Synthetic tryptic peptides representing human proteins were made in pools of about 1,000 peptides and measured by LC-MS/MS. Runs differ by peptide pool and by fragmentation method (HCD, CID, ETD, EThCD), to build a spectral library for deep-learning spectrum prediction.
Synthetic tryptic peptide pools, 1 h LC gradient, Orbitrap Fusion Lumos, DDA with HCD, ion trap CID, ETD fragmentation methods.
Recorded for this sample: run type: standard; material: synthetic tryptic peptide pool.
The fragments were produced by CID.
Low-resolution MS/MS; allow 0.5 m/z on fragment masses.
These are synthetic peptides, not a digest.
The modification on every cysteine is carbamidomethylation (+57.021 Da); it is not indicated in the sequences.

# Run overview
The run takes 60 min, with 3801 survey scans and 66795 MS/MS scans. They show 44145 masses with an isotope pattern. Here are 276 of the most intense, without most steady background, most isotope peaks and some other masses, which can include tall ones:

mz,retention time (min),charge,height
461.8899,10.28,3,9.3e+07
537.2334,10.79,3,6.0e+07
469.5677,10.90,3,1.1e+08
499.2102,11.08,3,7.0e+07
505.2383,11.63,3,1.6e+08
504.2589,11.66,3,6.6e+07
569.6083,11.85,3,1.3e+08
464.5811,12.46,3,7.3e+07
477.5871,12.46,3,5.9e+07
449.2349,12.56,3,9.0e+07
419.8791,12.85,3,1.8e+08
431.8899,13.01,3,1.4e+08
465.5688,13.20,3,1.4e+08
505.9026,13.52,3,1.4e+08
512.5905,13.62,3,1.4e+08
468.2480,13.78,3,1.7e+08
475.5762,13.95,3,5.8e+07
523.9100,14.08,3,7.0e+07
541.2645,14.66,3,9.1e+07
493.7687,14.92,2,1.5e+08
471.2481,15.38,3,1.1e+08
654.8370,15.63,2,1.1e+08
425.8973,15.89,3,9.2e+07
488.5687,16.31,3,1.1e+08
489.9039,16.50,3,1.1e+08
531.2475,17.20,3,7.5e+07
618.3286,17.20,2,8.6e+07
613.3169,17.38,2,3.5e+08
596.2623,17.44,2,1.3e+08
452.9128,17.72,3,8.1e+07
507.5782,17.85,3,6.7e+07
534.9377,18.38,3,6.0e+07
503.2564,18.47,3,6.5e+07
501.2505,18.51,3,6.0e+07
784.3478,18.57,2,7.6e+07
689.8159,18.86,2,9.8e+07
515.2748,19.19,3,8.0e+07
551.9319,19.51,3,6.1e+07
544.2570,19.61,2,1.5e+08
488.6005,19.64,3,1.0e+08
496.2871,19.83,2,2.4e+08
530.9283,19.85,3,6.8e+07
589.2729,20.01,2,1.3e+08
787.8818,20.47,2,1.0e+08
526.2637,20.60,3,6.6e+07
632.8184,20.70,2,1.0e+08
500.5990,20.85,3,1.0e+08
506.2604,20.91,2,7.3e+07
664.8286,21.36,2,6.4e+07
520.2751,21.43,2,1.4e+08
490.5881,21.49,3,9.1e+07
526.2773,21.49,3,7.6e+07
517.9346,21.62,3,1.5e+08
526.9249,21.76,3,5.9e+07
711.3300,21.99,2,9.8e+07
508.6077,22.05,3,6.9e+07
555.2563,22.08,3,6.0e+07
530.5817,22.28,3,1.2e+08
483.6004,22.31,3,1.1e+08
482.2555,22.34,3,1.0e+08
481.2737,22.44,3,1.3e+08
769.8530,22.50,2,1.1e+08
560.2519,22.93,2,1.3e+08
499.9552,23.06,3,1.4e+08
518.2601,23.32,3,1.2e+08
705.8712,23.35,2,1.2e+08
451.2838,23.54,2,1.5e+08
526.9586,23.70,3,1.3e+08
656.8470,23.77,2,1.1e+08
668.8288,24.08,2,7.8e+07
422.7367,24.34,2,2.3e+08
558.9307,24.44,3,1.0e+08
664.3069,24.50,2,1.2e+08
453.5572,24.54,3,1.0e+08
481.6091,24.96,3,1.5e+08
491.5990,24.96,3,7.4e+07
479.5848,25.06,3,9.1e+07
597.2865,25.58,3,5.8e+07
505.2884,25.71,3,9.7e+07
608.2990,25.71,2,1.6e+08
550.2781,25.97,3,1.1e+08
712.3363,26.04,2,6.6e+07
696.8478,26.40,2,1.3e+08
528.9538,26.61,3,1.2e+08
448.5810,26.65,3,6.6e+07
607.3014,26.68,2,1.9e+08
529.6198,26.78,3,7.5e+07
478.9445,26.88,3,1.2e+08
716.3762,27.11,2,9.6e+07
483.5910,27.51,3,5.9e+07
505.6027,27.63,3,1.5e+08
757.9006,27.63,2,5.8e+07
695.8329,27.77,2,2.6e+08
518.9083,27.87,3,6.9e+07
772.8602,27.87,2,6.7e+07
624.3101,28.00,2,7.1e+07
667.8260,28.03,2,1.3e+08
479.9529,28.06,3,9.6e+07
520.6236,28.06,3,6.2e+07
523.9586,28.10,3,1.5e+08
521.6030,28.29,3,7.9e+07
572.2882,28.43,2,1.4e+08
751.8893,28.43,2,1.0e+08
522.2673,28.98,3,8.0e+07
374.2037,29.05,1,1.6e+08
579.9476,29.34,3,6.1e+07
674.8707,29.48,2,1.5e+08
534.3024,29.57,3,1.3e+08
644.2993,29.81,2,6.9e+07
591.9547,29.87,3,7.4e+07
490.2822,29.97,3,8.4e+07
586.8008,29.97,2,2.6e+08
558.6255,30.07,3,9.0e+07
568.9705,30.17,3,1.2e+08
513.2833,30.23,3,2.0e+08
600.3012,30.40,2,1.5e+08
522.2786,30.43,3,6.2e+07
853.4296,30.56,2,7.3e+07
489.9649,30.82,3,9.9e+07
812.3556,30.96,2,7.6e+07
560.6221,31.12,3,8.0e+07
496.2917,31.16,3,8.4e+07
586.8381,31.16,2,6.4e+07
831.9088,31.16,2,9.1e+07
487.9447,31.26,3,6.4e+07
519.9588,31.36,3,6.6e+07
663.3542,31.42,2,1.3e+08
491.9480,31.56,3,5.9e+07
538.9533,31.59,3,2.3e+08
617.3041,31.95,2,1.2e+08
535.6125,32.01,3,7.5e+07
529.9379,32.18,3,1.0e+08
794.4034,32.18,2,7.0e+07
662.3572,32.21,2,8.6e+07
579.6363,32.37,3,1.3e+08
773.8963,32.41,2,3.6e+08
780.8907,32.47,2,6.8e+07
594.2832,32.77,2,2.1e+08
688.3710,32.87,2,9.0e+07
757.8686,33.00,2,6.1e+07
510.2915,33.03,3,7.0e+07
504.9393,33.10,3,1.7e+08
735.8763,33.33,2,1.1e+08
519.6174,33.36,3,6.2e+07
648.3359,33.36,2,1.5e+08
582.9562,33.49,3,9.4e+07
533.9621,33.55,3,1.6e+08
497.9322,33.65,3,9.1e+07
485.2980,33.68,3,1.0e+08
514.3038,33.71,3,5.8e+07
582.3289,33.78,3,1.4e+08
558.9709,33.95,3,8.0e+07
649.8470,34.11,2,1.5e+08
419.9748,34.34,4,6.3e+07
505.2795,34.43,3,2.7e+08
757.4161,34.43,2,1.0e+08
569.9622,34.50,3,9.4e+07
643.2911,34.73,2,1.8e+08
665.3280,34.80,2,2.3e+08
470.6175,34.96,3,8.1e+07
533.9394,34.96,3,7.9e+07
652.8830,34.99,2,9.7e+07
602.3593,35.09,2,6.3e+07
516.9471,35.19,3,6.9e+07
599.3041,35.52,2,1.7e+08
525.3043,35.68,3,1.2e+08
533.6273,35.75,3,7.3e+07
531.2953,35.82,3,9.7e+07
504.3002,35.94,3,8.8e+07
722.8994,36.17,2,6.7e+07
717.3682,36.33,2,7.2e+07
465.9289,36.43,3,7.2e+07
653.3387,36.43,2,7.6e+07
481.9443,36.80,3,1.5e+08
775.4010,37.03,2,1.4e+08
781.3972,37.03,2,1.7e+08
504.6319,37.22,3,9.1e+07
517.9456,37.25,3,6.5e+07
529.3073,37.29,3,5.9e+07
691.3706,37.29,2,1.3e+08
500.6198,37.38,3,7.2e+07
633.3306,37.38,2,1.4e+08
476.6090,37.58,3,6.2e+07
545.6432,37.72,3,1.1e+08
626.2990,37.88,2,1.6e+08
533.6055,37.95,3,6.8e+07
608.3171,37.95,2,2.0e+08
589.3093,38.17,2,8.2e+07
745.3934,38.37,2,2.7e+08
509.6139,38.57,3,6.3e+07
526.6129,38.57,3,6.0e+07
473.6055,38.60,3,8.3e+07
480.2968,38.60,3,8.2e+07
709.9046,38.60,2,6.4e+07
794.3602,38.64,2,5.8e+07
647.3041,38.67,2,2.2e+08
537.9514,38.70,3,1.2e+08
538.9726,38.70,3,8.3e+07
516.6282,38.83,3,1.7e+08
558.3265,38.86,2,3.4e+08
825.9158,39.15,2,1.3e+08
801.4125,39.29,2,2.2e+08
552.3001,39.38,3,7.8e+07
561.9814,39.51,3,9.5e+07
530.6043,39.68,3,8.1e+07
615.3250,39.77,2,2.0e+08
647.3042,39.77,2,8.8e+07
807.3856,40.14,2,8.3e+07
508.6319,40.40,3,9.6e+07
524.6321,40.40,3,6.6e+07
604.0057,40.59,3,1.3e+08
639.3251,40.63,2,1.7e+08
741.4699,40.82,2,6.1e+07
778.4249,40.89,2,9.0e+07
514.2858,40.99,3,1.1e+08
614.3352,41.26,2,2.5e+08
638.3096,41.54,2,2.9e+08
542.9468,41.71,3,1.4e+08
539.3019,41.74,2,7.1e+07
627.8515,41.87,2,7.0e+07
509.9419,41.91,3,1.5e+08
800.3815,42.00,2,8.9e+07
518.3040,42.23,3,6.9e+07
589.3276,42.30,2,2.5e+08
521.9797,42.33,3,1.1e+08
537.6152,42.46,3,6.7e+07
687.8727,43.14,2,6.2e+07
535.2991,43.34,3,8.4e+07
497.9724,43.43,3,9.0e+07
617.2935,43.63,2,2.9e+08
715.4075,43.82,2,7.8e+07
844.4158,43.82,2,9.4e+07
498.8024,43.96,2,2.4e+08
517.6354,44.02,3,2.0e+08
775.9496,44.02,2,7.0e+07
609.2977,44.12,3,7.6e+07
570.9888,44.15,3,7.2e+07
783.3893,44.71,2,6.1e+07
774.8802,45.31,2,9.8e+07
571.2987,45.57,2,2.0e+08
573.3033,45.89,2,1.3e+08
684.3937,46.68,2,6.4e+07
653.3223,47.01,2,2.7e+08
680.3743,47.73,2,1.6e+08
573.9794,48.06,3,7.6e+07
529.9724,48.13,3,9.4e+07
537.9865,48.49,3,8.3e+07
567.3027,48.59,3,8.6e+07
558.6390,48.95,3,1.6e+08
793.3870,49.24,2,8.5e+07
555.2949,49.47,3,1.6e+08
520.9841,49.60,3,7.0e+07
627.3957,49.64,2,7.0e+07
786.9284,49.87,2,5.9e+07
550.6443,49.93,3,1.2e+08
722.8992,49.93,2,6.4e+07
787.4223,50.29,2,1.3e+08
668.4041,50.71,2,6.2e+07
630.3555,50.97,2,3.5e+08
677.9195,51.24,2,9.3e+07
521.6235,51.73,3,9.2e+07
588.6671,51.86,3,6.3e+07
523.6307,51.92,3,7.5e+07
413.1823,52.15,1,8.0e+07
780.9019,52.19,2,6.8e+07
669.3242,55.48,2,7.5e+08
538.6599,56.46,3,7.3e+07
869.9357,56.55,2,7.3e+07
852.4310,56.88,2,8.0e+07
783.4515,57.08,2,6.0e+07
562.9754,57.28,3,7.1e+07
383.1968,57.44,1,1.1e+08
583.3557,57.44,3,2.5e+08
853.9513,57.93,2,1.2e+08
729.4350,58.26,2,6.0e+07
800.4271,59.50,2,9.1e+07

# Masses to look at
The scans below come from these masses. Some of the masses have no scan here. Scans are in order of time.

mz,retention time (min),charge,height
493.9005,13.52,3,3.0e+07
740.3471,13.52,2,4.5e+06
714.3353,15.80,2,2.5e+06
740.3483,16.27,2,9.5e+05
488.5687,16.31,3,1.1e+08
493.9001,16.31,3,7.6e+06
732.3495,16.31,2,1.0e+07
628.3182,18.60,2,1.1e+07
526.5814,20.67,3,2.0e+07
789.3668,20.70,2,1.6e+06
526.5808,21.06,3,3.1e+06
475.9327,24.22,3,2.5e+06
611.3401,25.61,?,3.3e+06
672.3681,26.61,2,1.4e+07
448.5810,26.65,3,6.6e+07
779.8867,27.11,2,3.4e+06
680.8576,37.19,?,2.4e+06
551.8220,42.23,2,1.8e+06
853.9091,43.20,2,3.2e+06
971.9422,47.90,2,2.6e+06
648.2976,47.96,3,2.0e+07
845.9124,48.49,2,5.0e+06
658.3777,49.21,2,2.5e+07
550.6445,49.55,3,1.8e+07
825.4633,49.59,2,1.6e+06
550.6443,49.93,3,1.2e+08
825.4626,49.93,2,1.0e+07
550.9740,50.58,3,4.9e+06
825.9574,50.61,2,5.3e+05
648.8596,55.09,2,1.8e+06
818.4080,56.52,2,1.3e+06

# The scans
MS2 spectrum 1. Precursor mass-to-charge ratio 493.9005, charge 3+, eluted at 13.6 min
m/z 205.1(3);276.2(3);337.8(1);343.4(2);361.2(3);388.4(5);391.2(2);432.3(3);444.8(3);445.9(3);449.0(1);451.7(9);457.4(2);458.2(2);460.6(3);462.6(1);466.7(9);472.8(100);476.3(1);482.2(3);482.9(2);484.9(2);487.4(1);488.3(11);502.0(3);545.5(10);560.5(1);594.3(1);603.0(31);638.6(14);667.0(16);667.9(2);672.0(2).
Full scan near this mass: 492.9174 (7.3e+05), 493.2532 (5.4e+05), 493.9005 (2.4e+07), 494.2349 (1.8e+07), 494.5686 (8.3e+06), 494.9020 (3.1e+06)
Ranked matches:
* M[Oxidation]GADSNITNKAGER	0.99
Peak annotations: {"361.2": "y3", "432.3": "y4", "388.4": "y7++", "444.8": "y8++", "502.0": "y9++", "545.5": "y10++", "603.0": "y11++", "638.6": "y12++", "667.0": "y13++", "205.1": "b2", "276.2": "b3", "391.2": "b4", "451.7": "b9-H2O++", "488.3": "prec-H2O+++"}

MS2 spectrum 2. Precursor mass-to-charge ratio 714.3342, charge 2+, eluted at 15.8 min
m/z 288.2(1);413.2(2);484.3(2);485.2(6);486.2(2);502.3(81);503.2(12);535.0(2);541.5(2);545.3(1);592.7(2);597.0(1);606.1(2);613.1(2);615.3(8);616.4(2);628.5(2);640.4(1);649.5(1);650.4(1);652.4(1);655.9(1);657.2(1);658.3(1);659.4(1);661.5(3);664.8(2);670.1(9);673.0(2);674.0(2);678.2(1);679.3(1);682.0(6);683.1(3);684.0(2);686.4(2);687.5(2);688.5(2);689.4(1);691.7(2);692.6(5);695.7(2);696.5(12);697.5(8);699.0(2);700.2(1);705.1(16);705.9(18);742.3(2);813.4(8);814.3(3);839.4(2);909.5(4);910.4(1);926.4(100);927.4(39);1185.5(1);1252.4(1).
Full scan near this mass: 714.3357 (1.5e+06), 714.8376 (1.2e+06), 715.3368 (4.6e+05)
Ranked matches:
* NQDRNNALPSNNA	0.99
Peak annotations: {"502.3": "y5", "615.3": "y6", "628.5": "b5", "813.4": "b7", "926.4": "b8", "670.1": "b12++", "484.3": "y5-H2O", "485.2": "y5-NH3", "909.5": "b8-NH3", "705.1": "prec-H2O++", "503.2": "y5 iso1", "616.4": "y6 iso1", "814.3": "b7 iso1", "910.4": "b8-NH3 iso1", "927.4": "b8 iso1"}

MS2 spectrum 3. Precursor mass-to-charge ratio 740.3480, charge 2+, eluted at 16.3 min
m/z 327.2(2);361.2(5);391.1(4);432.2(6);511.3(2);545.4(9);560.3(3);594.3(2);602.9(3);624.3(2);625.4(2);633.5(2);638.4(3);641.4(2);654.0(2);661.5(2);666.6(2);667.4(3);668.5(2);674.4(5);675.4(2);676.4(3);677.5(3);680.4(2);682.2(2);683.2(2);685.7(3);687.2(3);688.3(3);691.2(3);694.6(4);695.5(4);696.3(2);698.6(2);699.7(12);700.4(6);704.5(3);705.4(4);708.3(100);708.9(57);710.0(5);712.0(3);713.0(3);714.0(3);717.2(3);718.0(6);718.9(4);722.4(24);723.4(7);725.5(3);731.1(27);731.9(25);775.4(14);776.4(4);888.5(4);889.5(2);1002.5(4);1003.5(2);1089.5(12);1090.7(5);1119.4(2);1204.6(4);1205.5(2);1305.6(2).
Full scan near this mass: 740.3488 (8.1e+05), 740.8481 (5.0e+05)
The same neutral mass as scan 1, at another charge, but 3 min later. Recurring here: that scan's b4, y3, y4, y10++, y11++ and y12++.
Ranked matches:
* M[Oxidation]GADSNITNKAGER	0.99
Peak annotations: {"361.2": "y3", "432.2": "y4", "560.3": "y5", "674.4": "y6", "775.4": "y7", "888.5": "y8", "1002.5": "y9", "1089.5": "y10", "545.4": "y10++", "1204.6": "y11", "602.9": "y11++", "638.4": "y12++", "391.1": "b4", "705.4": "b7", "1119.4": "b11", "1305.6": "b13", "688.3": "b7-NH3", "731.1": "prec-H2O++", "675.4": "y6 iso1", "776.4": "y7 iso1", "889.5": "y8 iso1", "1003.5": "y9 iso1", "1090.7": "y10 iso1", "1205.5": "y11 iso1"}

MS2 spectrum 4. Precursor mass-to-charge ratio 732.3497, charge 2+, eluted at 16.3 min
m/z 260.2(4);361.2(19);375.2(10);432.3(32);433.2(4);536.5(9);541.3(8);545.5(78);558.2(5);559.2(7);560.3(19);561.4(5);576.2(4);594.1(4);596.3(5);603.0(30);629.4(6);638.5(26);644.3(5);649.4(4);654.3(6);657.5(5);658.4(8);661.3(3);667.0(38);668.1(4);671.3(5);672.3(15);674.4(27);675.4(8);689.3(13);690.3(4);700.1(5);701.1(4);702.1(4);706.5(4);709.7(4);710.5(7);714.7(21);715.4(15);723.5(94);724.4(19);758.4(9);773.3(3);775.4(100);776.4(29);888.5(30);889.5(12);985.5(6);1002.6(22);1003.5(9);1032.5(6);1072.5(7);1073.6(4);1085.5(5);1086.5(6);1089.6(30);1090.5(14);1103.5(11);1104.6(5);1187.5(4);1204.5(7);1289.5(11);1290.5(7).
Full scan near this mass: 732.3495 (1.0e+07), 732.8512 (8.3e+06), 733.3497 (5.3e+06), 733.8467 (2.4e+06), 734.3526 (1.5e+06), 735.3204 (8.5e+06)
Relative to scan 1, the neutral mass is about 15.99 Da lighter. Recurring here: scan 1's y3, y4, y10++, y11++, y12++ and y13++. Shifted by that mass: scan 1's b3 to 260.2, b4 to 375.2.
Ranked matches:
* MGADSNITNKAGER	0.99
Peak annotations: {"361.2": "y3", "432.3": "y4", "560.3": "y5", "674.4": "y6", "775.4": "y7", "888.5": "y8", "1002.6": "y9", "1089.6": "y10", "545.5": "y10++", "1204.5": "y11", "603.0": "y11++", "638.5": "y12++", "667.0": "y13++", "260.2": "b3", "375.2": "b4", "576.2": "b6", "689.3": "b7", "1032.5": "b10", "1103.5": "b11", "1289.5": "b13", "758.4": "y7-NH3", "985.5": "y9-NH3", "1072.5": "y10-NH3", "536.5": "y10-H2O++", "1187.5": "y11-NH3", "558.2": "b6-H2O", "559.2": "b6-NH3", "671.3": "b7-H2O", "672.3": "b7-NH3", "773.3": "b8-NH3", "1085.5": "b11-H2O", "1086.5": "b11-NH3", "661.3": "a7", "723.5": "prec-H2O++", "433.2": "y4 iso1", "561.4": "y5 iso1", "675.4": "y6 iso1", "690.3": "b7 iso1", "776.4": "y7 iso1", "889.5": "y8 iso1", "1003.5": "y9 iso1", "1073.6": "y10-NH3 iso1", "1090.5": "y10 iso1", "1104.6": "b11 iso1", "1290.5": "b13 iso1"}

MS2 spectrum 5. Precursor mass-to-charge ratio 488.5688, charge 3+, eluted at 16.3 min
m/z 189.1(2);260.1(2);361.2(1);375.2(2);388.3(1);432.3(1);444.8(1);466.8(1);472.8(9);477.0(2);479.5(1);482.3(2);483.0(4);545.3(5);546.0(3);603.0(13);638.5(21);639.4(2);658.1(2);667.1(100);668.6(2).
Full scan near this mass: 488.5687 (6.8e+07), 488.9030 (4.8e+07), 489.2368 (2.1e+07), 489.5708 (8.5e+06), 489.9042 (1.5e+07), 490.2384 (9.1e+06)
The same neutral mass as scan 4, in a different charge state and at about the same time. Recurring here: scan 4's y10++, y11++, y12++ and y13++.
Ranked matches:
* MGADSNITNKAGER	0.99
Peak annotations: {"545.3": "y10++", "603.0": "y11++", "638.5": "y12++", "667.1": "y13++", "189.1": "b2", "483.0": "prec-H2O+++"}

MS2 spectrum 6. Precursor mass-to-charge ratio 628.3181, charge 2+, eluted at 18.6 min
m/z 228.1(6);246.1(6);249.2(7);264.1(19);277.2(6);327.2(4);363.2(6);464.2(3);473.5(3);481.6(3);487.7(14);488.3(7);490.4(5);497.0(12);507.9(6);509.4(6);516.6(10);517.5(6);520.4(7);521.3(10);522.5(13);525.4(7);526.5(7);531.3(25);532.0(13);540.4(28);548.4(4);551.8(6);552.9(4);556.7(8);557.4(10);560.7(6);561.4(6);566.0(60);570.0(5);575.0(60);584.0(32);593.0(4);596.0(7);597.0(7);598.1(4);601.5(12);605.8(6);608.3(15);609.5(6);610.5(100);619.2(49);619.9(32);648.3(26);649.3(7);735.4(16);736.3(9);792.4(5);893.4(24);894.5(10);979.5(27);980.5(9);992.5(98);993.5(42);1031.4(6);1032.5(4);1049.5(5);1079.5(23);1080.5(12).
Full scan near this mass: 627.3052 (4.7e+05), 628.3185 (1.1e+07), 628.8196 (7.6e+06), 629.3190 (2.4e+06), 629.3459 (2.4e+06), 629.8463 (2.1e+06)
Ranked matches:
* YLSRGASGTVSSA	0.99
Peak annotations: {"264.1": "y3", "363.2": "y4", "464.2": "y5", "521.3": "y6", "608.3": "y7", "736.3": "y9", "979.5": "y11", "490.4": "y11++", "277.2": "b2", "520.4": "b4", "648.3": "b6", "735.4": "b7", "792.4": "b8", "893.4": "b9", "992.5": "b10", "497.0": "b10++", "1079.5": "b11", "540.4": "b11++", "584.0": "b12++", "246.1": "y3-H2O", "249.2": "a2", "619.2": "prec-H2O++", "609.5": "y7 iso1", "649.3": "b6 iso1", "894.5": "b9 iso1", "980.5": "y11 iso1", "993.5": "b10 iso1", "1080.5": "b11 iso1"}

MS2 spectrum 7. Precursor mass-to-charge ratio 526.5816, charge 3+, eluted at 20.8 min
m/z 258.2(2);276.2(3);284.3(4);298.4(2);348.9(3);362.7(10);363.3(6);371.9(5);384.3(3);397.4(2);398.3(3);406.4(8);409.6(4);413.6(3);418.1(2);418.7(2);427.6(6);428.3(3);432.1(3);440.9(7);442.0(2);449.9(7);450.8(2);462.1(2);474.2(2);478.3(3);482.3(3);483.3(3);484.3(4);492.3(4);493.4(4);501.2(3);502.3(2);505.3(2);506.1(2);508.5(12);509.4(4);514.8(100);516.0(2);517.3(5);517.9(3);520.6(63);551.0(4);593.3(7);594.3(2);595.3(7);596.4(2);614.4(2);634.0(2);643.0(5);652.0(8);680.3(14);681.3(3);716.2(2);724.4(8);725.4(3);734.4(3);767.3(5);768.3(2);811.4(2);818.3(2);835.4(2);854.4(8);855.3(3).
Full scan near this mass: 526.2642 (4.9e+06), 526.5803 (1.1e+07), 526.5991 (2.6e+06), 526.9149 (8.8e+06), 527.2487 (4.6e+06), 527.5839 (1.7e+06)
Ranked matches:
* PRDLLESSSDSDEK	0.99
Peak annotations: {"276.2": "y2", "478.3": "y4", "593.3": "y5", "680.3": "y6", "767.3": "y7", "854.4": "y8", "482.3": "b4", "595.3": "b5", "724.4": "b6", "362.7": "b6++", "811.4": "b7", "652.0": "b12++", "520.6": "prec-H2O+++", "594.3": "y5 iso1", "596.4": "b5 iso1", "681.3": "y6 iso1", "725.4": "b6 iso1", "768.3": "y7 iso1", "855.3": "y8 iso1"}

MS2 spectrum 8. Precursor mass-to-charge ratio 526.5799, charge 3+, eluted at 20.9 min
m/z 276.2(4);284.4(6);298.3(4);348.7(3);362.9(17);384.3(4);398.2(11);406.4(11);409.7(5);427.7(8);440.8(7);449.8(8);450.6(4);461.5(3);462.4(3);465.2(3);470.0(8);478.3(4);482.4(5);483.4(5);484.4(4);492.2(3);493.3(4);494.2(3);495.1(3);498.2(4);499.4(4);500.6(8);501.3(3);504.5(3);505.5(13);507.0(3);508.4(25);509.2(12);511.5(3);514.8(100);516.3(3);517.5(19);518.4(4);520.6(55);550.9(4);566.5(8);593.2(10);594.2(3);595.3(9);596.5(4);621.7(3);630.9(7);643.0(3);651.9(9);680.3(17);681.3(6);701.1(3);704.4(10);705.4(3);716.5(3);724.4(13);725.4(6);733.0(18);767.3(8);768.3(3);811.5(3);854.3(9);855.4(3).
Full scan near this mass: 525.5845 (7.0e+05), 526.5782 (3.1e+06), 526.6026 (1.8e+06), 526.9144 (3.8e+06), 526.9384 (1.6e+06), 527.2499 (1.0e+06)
Same precursor as scan 7 and at about the same time. Recurring here: that scan's b7, b12++, y2, y4, y5, y6, y7 and y8.
Ranked matches:
* PRDLLESSSDSDEK	0.99
Peak annotations: {"276.2": "y2", "478.3": "y4", "593.2": "y5", "680.3": "y6", "767.3": "y7", "854.3": "y8", "427.7": "y8++", "492.2": "y9++", "595.3": "b5", "724.4": "b6", "362.9": "b6++", "811.5": "b7", "406.4": "b7++", "449.8": "b8++", "493.3": "b9++", "651.9": "b12++", "465.2": "b4-NH3", "520.6": "prec-H2O+++", "596.5": "b5 iso1", "681.3": "y6 iso1", "725.4": "b6 iso1", "768.3": "y7 iso1", "855.4": "y8 iso1"}

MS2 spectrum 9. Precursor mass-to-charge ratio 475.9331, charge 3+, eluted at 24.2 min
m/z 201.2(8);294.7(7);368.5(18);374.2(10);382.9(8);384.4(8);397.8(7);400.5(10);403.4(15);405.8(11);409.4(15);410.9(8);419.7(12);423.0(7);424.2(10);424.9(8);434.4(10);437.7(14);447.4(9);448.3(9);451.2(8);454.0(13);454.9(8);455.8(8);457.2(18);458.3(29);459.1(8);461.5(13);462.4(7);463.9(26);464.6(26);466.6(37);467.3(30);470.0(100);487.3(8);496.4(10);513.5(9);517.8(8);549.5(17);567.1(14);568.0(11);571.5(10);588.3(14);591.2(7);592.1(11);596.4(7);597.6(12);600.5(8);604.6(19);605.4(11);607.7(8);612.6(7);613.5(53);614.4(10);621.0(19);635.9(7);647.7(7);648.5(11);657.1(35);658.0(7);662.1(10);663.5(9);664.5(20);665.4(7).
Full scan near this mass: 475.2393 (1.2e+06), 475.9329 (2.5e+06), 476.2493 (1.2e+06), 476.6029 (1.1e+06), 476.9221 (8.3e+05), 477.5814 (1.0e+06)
Ranked matches:
* LSQATHSLTLQAR	0.99
Peak annotations: {"374.2": "y3", "487.3": "y4", "588.3": "y5", "294.7": "y5++", "549.5": "y10++", "613.5": "y11++", "657.1": "y12++", "201.2": "b2", "419.7": "b8++", "470.0": "prec-H2O+++"}

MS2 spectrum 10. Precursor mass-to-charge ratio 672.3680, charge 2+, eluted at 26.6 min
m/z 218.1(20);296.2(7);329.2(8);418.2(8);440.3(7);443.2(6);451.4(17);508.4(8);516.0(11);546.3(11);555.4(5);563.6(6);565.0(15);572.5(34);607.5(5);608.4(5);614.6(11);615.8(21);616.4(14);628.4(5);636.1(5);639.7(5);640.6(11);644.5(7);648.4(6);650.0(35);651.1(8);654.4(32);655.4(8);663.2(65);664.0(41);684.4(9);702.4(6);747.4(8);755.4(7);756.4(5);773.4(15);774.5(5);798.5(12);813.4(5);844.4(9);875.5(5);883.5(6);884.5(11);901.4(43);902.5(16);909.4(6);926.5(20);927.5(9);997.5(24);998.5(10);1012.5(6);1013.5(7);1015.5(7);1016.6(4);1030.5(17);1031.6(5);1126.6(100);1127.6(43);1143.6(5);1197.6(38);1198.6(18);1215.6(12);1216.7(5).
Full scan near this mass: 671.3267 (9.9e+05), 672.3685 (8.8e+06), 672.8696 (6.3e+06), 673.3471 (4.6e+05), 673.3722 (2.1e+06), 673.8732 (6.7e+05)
Ranked matches:
* LSLEGAARGAAEAK	0.99
Peak annotations: {"218.1": "y2", "418.2": "y4", "546.3": "y6", "702.4": "y7", "773.4": "y8", "844.4": "y9", "901.4": "y10", "451.4": "y10++", "1030.5": "y11", "516.0": "y11++", "1143.6": "y12", "572.5": "y12++", "615.8": "y13++", "443.2": "b4", "798.5": "b8", "926.5": "b10", "997.5": "b11", "1126.6": "b12", "1197.6": "b13", "329.2": "y3-H2O", "684.4": "y7-H2O", "755.4": "y8-H2O", "883.5": "y10-H2O", "884.5": "y10-NH3", "1012.5": "y11-H2O", "1013.5": "y11-NH3", "296.2": "b3-H2O", "909.4": "b10-NH3", "663.2": "prec-H2O++", "774.5": "y8 iso1", "902.5": "y10 iso1", "927.5": "b10 iso1", "998.5": "b11 iso1", "1031.6": "y11 iso1", "1127.6": "b12 iso1", "1198.6": "b13 iso1"}

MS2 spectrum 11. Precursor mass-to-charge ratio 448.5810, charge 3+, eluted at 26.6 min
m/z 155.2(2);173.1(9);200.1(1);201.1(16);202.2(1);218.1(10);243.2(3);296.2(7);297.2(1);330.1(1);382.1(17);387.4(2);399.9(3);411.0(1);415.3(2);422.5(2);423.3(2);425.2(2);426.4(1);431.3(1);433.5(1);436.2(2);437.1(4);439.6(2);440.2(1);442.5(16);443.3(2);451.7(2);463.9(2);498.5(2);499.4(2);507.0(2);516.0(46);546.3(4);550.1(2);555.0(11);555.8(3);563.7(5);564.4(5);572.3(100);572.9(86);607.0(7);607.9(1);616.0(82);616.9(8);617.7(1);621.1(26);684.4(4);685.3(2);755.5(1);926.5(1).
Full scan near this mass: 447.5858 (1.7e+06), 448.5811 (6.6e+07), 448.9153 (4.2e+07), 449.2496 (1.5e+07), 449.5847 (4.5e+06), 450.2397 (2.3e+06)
Same neutral mass as scan 10, at another charge and at about the same time. Recurring here: that scan's y2, y6, y11++, y12++ and y13++.
Ranked matches:
* LSLEGAARGAAEAK	0.99
Peak annotations: {"218.1": "y2", "546.3": "y6", "387.4": "y8++", "516.0": "y11++", "572.3": "y12++", "382.1": "y12+++", "616.0": "y13++", "201.1": "b2", "399.9": "b8++", "463.9": "b10++", "499.4": "b11++", "684.4": "y7-H2O", "607.0": "y13-H2O++", "296.2": "b3-H2O", "555.0": "b12-H2O++", "173.1": "a2", "415.3": "a4", "685.3": "y7-H2O iso1"}

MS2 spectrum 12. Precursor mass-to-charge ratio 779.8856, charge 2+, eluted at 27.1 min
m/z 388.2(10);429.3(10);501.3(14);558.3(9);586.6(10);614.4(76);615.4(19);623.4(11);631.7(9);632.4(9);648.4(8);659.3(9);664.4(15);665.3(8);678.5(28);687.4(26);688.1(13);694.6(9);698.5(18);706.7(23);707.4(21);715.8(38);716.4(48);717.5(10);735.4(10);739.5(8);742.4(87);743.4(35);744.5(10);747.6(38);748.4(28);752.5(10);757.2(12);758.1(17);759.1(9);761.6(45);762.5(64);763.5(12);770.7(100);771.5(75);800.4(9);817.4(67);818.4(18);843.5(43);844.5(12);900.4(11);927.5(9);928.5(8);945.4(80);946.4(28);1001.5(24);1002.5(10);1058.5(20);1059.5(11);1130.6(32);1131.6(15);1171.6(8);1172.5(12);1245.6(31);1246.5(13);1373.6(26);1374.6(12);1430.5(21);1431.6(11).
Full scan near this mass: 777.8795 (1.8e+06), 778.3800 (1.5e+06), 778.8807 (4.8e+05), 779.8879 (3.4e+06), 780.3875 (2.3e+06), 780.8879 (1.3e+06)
Ranked matches: not identified

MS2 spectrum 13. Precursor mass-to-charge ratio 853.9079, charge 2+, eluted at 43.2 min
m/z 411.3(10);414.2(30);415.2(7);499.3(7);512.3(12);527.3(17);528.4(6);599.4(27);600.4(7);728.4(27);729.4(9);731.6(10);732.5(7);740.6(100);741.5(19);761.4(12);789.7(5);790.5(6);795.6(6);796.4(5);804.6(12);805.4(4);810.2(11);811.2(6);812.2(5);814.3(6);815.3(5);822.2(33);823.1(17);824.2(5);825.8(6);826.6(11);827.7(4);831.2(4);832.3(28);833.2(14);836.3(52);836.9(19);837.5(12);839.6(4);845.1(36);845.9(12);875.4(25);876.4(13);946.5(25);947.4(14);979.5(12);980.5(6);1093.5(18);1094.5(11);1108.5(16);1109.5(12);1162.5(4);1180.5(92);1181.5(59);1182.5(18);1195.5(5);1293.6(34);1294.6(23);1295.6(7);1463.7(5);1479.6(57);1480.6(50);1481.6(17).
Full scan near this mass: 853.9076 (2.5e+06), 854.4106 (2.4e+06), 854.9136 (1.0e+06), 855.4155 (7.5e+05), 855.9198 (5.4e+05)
Ranked matches:
* VQWISM[Oxidation]AFESTTYK	0.99
Peak annotations: {"411.3": "y3", "512.3": "y4", "599.4": "y5", "728.4": "y6", "875.4": "y7", "946.5": "y8", "1093.5": "y9", "1180.5": "y10", "1293.6": "y11", "1479.6": "y12", "740.6": "y12++", "804.6": "y13++", "414.2": "b3", "527.3": "b4", "761.4": "b6", "832.3": "b7", "979.5": "b8", "1108.5": "b9", "1195.5": "b10", "1162.5": "y10-H2O", "814.3": "b7-H2O", "499.3": "a4", "845.1": "prec-H2O++", "415.2": "b3 iso1", "528.4": "b4 iso1", "600.4": "y5 iso1", "729.4": "y6 iso1", "833.2": "b7 iso1", "876.4": "y7 iso1", "947.4": "y8 iso1", "980.5": "b8 iso1", "1094.5": "y9 iso1", "1109.5": "b9 iso1", "1181.5": "y10 iso1", "1294.6": "y11 iso1", "1480.6": "y12 iso1"}

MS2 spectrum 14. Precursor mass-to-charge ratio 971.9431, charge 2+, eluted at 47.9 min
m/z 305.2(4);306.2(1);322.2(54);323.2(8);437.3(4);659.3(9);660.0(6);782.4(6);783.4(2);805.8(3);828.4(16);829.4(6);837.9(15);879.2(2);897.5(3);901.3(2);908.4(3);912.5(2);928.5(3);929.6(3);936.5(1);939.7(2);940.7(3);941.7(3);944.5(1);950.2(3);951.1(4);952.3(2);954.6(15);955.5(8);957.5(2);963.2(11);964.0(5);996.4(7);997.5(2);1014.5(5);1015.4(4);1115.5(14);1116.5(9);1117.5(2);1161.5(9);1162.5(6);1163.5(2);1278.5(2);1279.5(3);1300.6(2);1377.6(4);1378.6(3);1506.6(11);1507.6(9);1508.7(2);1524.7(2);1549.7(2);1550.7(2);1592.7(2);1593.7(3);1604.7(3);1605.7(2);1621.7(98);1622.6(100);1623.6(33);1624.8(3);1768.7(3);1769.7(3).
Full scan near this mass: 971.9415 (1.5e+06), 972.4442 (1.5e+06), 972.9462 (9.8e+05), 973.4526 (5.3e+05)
Ranked matches:
* WFYERFGEYVEDFR	0.99
Peak annotations: {"322.2": "y2", "437.3": "y3", "828.4": "y6", "957.5": "y7", "1014.5": "y8", "1161.5": "y9", "659.3": "y10++", "782.4": "b5", "929.6": "b6", "1115.5": "b8", "1278.5": "b9", "1377.6": "b10", "1506.6": "b11", "1621.7": "b12", "1768.7": "b13", "305.2": "y2-NH3", "996.4": "y8-H2O", "1300.6": "y10-NH3", "1592.7": "y12-NH3", "912.5": "b6-NH3", "1604.7": "b12-NH3", "1593.7": "a12", "963.2": "prec-H2O++", "783.4": "b5 iso1", "829.4": "y6 iso1", "1015.4": "y8 iso1", "1116.5": "b8 iso1", "1162.5": "y9 iso1", "1378.6": "b10 iso1", "1507.6": "b11 iso1", "1605.7": "b12-NH3 iso1", "1622.6": "b12 iso1", "1769.7": "b13 iso1"}

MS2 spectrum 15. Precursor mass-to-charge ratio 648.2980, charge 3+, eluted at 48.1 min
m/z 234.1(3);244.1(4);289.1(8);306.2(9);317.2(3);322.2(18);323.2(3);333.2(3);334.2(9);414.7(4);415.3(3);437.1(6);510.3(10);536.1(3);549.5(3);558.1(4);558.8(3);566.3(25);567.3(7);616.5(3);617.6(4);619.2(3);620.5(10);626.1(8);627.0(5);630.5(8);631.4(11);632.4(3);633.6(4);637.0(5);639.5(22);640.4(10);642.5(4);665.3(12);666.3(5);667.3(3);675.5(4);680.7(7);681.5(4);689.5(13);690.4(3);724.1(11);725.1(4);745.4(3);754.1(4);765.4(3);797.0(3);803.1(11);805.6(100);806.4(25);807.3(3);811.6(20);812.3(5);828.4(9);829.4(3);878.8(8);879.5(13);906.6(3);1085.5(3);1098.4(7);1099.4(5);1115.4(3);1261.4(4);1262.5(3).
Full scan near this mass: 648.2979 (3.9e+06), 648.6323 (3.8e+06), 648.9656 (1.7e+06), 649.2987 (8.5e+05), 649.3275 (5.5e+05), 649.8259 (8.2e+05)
The same neutral mass as scan 14, in a different charge state and at about the same time. Recurring here: scan 14's b8, y2, y3 and y6.
Ranked matches:
* WFYERFGEYVEDFR	0.99
Peak annotations: {"322.2": "y2", "437.1": "y3", "566.3": "y4", "665.3": "y5", "333.2": "y5++", "828.4": "y6", "414.7": "y6++", "724.1": "y11++", "805.6": "y12++", "878.8": "y13++", "334.2": "b2", "1115.4": "b8", "689.5": "b10++", "811.6": "b12++", "765.4": "b5-NH3", "306.2": "a2", "567.3": "y4 iso1", "666.3": "y5 iso1", "829.4": "y6 iso1"}

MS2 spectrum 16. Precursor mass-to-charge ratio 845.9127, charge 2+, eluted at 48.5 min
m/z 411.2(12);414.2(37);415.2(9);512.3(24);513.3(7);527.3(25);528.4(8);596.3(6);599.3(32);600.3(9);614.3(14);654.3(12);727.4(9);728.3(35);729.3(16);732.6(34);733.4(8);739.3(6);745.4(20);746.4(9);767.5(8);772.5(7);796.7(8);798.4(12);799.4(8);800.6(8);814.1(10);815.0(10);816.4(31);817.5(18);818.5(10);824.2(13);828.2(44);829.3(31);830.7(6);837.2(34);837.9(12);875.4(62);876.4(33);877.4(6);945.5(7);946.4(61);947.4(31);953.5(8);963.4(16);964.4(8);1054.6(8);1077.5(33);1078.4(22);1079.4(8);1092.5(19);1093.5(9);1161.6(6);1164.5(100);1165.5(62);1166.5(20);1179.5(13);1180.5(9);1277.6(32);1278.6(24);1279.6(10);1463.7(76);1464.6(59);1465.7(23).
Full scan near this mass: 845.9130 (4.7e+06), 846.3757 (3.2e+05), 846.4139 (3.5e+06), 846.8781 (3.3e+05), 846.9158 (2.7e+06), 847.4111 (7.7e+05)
Compared with scan 13, this peptide measures about 15.99 Da lighter. Shared peaks include that scan's b3, b4, y3, y4, y5, y6, y7 and y8. Moved by the same mass: scan 13's b6 to 745.4, b7 to 816.4, b8 to 963.4, b9 to 1092.5, b10 to 1179.5.
Ranked matches:
* VQWISMAFESTTYK	0.99
Peak annotations: {"411.2": "y3", "512.3": "y4", "599.3": "y5", "728.3": "y6", "875.4": "y7", "946.4": "y8", "1077.5": "y9", "1164.5": "y10", "1277.6": "y11", "1463.7": "y12", "732.6": "y12++", "796.7": "y13++", "414.2": "b3", "527.3": "b4", "614.3": "b5", "745.4": "b6", "816.4": "b7", "963.4": "b8", "1092.5": "b9", "1179.5": "b10", "596.3": "b5-H2O", "727.4": "b6-H2O", "798.4": "b7-H2O", "945.5": "b8-H2O", "1161.6": "b10-H2O", "837.2": "prec-H2O++", "415.2": "b3 iso1", "513.3": "y4 iso1", "528.4": "b4 iso1", "600.3": "y5 iso1", "729.3": "y6 iso1", "746.4": "b6 iso1", "817.5": "b7 iso1", "876.4": "y7 iso1", "947.4": "y8 iso1", "964.4": "b8 iso1", "1078.4": "y9 iso1", "1093.5": "b9 iso1", "1165.5": "y10 iso1", "1180.5": "b10 iso1", "1278.6": "y11 iso1", "1464.6": "y12 iso1"}

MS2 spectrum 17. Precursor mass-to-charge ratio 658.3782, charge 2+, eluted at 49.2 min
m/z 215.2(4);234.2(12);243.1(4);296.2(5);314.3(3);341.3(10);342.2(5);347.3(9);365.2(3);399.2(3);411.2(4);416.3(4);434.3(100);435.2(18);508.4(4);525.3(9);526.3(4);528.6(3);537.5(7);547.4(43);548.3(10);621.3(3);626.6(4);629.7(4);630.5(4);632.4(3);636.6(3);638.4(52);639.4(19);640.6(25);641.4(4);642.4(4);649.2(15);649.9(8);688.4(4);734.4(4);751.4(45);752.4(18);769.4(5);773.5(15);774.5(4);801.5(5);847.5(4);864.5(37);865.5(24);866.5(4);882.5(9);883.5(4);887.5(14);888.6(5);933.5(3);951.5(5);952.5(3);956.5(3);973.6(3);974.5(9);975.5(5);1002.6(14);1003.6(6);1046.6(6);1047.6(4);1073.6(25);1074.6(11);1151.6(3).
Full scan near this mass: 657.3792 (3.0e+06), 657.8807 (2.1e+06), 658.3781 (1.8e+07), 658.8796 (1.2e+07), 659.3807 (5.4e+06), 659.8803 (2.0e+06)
Ranked matches:
* ELADNLLISLSK	0.99
Peak annotations: {"234.2": "y2", "347.3": "y3", "434.3": "y4", "547.4": "y5", "773.5": "y7", "887.5": "y8", "1002.6": "y9", "1073.6": "y10", "537.5": "y10++", "243.1": "b2", "314.3": "b3", "769.4": "b7", "882.5": "b8", "416.3": "y4-H2O", "296.2": "b3-H2O", "411.2": "b4-H2O", "525.3": "b5-H2O", "638.4": "b6-H2O", "751.4": "b7-H2O", "864.5": "b8-H2O", "951.5": "b9-H2O", "1151.6": "b11-H2O", "215.2": "a2", "649.2": "prec-H2O++", "435.2": "y4 iso1", "548.3": "y5 iso1", "774.5": "y7 iso1", "883.5": "b8 iso1", "888.6": "y8 iso1", "1003.6": "y9 iso1", "1074.6": "y10 iso1"}

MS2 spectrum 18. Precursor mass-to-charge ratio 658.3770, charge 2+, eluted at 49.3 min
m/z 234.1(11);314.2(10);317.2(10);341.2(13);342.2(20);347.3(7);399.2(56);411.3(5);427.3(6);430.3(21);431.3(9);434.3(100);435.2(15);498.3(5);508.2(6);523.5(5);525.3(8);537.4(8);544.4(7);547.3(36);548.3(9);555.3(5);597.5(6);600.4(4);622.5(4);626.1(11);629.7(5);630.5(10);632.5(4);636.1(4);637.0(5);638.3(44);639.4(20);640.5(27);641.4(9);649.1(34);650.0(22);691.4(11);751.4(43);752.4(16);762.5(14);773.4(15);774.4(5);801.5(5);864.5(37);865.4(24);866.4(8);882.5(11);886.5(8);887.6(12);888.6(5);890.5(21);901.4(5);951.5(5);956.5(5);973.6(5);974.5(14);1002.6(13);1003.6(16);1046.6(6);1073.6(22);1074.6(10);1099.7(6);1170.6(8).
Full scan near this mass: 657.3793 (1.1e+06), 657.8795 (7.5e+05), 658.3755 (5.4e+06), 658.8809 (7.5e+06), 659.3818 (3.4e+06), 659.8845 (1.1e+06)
Same precursor as scan 17 and at about the same time. Shared peaks include that scan's y3, y4, y5, y7, y8, y9, y10 and y10++.
Ranked matches:
* ELADNLLISLSK	0.99
Peak annotations: {"234.1": "y2", "347.3": "y3", "434.3": "y4", "547.3": "y5", "773.4": "y7", "887.6": "y8", "1002.6": "y9", "1073.6": "y10", "537.4": "y10++", "314.2": "b3", "882.5": "b8", "525.3": "b5-H2O", "638.3": "b6-H2O", "751.4": "b7-H2O", "864.5": "b8-H2O", "951.5": "b9-H2O", "649.1": "prec-H2O++", "435.2": "y4 iso1", "548.3": "y5 iso1", "639.4": "b6-H2O iso1", "774.4": "y7 iso1", "888.6": "y8 iso1", "1074.6": "y10 iso1"}

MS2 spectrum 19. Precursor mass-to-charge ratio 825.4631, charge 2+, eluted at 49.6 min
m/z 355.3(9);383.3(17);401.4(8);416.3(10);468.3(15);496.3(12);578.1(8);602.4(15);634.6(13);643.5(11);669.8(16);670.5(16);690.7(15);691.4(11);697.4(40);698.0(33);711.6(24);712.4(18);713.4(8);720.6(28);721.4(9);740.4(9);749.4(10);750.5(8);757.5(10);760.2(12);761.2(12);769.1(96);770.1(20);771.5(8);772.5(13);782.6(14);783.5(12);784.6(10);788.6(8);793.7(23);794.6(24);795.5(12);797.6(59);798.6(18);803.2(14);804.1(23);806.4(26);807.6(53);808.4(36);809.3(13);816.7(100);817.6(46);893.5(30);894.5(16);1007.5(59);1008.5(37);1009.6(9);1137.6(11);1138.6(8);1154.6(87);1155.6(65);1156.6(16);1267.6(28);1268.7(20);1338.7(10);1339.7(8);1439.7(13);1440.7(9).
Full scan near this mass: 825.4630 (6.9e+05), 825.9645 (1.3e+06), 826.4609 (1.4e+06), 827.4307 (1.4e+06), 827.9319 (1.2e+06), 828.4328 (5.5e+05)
Ranked matches:
* LPTALFNSGFWLKR	0.99
Peak annotations: {"416.3": "y3", "602.4": "y4", "749.4": "y5", "806.4": "y6", "893.5": "y7", "1007.5": "y8", "1154.6": "y9", "578.1": "y9++", "1267.6": "y10", "634.6": "y10++", "1338.7": "y11", "669.8": "y11++", "1439.7": "y12", "720.6": "y12++", "769.1": "y13++", "383.3": "b4", "496.3": "b5", "643.5": "b6", "757.5": "b7", "1137.6": "y9-NH3", "740.4": "b7-NH3", "355.3": "a4", "468.3": "a5", "816.7": "prec-H2O++", "894.5": "y7 iso1", "1008.5": "y8 iso1", "1138.6": "y9-NH3 iso1", "1155.6": "y9 iso1", "1268.7": "y10 iso1", "1339.7": "y11 iso1", "1440.7": "y12 iso1"}

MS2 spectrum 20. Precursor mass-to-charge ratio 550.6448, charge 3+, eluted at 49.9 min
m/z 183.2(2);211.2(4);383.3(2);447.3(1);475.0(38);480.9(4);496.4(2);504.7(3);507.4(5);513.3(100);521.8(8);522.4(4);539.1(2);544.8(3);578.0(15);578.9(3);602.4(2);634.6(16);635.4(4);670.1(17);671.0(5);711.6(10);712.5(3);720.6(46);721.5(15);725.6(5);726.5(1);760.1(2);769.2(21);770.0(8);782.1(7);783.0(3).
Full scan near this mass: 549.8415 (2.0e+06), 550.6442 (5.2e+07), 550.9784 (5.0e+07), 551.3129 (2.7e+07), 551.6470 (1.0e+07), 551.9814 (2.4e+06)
The same neutral mass as scan 19, at another charge and at about the same time. Shared peaks include that scan's y4, y9++, y10++, y11++, y12++ and y13++.
Ranked matches:
* LPTALFNSGFWLKR	0.99
Peak annotations: {"602.4": "y4", "504.7": "y8++", "578.0": "y9++", "634.6": "y10++", "670.1": "y11++", "720.6": "y12++", "480.9": "y12+++", "769.2": "y13++", "513.3": "y13+++", "211.2": "b2", "711.6": "y12-H2O++", "544.8": "prec-H2O+++"}

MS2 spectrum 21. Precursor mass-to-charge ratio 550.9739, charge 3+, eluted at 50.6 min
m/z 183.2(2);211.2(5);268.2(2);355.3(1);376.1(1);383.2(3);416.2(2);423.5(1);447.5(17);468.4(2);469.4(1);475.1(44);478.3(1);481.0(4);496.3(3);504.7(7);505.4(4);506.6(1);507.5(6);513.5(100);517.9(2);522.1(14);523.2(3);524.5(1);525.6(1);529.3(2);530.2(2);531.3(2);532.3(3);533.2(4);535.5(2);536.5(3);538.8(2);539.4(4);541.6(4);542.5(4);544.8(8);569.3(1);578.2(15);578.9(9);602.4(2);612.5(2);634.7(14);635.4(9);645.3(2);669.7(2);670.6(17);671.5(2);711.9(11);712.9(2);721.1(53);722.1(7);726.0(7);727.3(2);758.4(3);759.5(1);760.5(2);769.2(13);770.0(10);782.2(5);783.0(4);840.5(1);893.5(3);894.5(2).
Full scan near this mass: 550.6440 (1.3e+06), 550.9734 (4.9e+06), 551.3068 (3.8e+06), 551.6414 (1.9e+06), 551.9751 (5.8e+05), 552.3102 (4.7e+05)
Compared with scan 20, the neutral mass is about 0.99 Da heavier. Shared peaks include scan 20's y4, y8++, y9++, y10++, y11++, y12++, y13++ and y13+++.
Ranked matches:
* LPTALFN[Deamidated]SGFWLKR	0.98
Peak annotations: {"602.4": "y4", "893.5": "y7", "504.7": "y8++", "578.2": "y9++", "634.7": "y10++", "670.6": "y11++", "721.1": "y12++", "769.2": "y13++", "513.5": "y13+++", "211.2": "b2", "383.2": "b4", "496.3": "b5", "758.4": "b7", "711.9": "y12-H2O++", "475.1": "y12-H2O+++", "447.5": "y7++ or y11+++", "759.5": "b7 iso1", "894.5": "y7 iso1"}

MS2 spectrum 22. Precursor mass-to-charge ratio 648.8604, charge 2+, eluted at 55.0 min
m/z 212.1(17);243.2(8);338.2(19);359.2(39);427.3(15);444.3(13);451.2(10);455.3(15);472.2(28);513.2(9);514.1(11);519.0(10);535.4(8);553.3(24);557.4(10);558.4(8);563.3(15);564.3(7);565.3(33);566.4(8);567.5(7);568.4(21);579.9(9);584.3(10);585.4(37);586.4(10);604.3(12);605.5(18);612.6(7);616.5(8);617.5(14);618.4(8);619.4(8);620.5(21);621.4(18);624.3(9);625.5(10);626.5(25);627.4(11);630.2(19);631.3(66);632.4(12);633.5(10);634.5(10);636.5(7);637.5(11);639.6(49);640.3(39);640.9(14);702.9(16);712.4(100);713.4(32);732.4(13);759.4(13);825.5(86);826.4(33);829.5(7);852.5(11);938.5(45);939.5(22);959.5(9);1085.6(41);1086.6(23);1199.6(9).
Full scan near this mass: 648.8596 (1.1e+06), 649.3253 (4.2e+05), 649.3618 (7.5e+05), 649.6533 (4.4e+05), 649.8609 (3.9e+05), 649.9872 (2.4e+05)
Ranked matches:
* PNFLLFNLYR	0.99
Peak annotations: {"338.2": "y2", "451.2": "y3", "565.3": "y4", "712.4": "y5", "825.5": "y6", "938.5": "y7", "1085.6": "y8", "1199.6": "y9", "212.1": "b2", "359.2": "b3", "472.2": "b4", "585.4": "b5", "732.4": "b6", "959.5": "b8", "455.3": "b4-NH3", "568.4": "b5-NH3", "829.5": "b7-NH3", "444.3": "a4", "639.6": "prec-H2O++", "566.4": "y4 iso1", "586.4": "b5 iso1", "713.4": "y5 iso1", "826.4": "y6 iso1", "939.5": "y7 iso1", "1086.6": "y8 iso1"}

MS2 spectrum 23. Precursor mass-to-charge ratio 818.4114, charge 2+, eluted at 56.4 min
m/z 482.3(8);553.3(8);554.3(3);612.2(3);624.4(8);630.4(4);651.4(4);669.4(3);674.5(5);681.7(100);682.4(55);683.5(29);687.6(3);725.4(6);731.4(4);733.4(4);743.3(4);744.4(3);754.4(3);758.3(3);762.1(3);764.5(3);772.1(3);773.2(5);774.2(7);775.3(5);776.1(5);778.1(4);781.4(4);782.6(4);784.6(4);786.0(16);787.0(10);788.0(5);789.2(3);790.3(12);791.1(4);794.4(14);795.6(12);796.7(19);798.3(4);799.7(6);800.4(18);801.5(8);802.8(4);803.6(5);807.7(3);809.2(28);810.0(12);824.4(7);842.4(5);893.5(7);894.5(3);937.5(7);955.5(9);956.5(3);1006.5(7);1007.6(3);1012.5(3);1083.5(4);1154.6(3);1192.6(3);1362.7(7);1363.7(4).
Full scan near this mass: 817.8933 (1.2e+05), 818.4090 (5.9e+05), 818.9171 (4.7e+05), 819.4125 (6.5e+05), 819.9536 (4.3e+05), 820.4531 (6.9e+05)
Ranked matches:
* SWPCVLVLGAAFCR	0.99
Peak annotations: {"482.3": "y3", "553.3": "y4", "624.4": "y5", "794.4": "y7", "893.5": "y8", "1006.5": "y9", "1362.7": "y12", "681.7": "y12++", "630.4": "b5", "743.3": "b6", "842.4": "b7", "955.5": "b8", "1012.5": "b9", "1083.5": "b10", "1154.6": "b11", "612.2": "b5-H2O", "725.4": "b6-H2O", "824.4": "b7-H2O", "937.5": "b8-H2O", "809.2": "prec-H2O++", "554.3": "y4 iso1", "894.5": "y8 iso1", "956.5": "b8 iso1", "1007.6": "y9 iso1", "1363.7": "y12 iso1"}

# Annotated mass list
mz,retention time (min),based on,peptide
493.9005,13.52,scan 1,M[Oxidation]GADSNITNKAGER
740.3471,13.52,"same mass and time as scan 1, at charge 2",M[Oxidation]GADSNITNKAGER
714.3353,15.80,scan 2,NQDRNNALPSNNA
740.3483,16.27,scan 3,M[Oxidation]GADSNITNKAGER
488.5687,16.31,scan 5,MGADSNITNKAGER
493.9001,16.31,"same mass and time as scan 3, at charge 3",M[Oxidation]GADSNITNKAGER
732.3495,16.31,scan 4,MGADSNITNKAGER
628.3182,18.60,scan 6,YLSRGASGTVSSA
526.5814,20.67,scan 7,PRDLLESSSDSDEK
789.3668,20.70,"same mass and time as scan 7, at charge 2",PRDLLESSSDSDEK
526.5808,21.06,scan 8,PRDLLESSSDSDEK
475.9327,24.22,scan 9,LSQATHSLTLQAR
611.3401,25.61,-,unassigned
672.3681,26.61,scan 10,LSLEGAARGAAEAK
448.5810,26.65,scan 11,LSLEGAARGAAEAK
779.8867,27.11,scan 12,unassigned
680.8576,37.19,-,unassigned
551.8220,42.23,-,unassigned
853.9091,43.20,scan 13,VQWISM[Oxidation]AFESTTYK
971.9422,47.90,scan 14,WFYERFGEYVEDFR
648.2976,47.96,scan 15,WFYERFGEYVEDFR
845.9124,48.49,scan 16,VQWISMAFESTTYK
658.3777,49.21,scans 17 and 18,ELADNLLISLSK
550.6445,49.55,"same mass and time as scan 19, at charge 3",LPTALFNSGFWLKR
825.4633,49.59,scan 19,LPTALFNSGFWLKR
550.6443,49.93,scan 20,LPTALFNSGFWLKR
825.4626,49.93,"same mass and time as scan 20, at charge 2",LPTALFNSGFWLKR
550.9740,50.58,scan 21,LPTALFN[Deamidated]SGFWLKR
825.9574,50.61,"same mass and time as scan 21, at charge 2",LPTALFN[Deamidated]SGFWLKR
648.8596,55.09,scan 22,PNFLLFNLYR
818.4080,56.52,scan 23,SWPCVLVLGAAFCR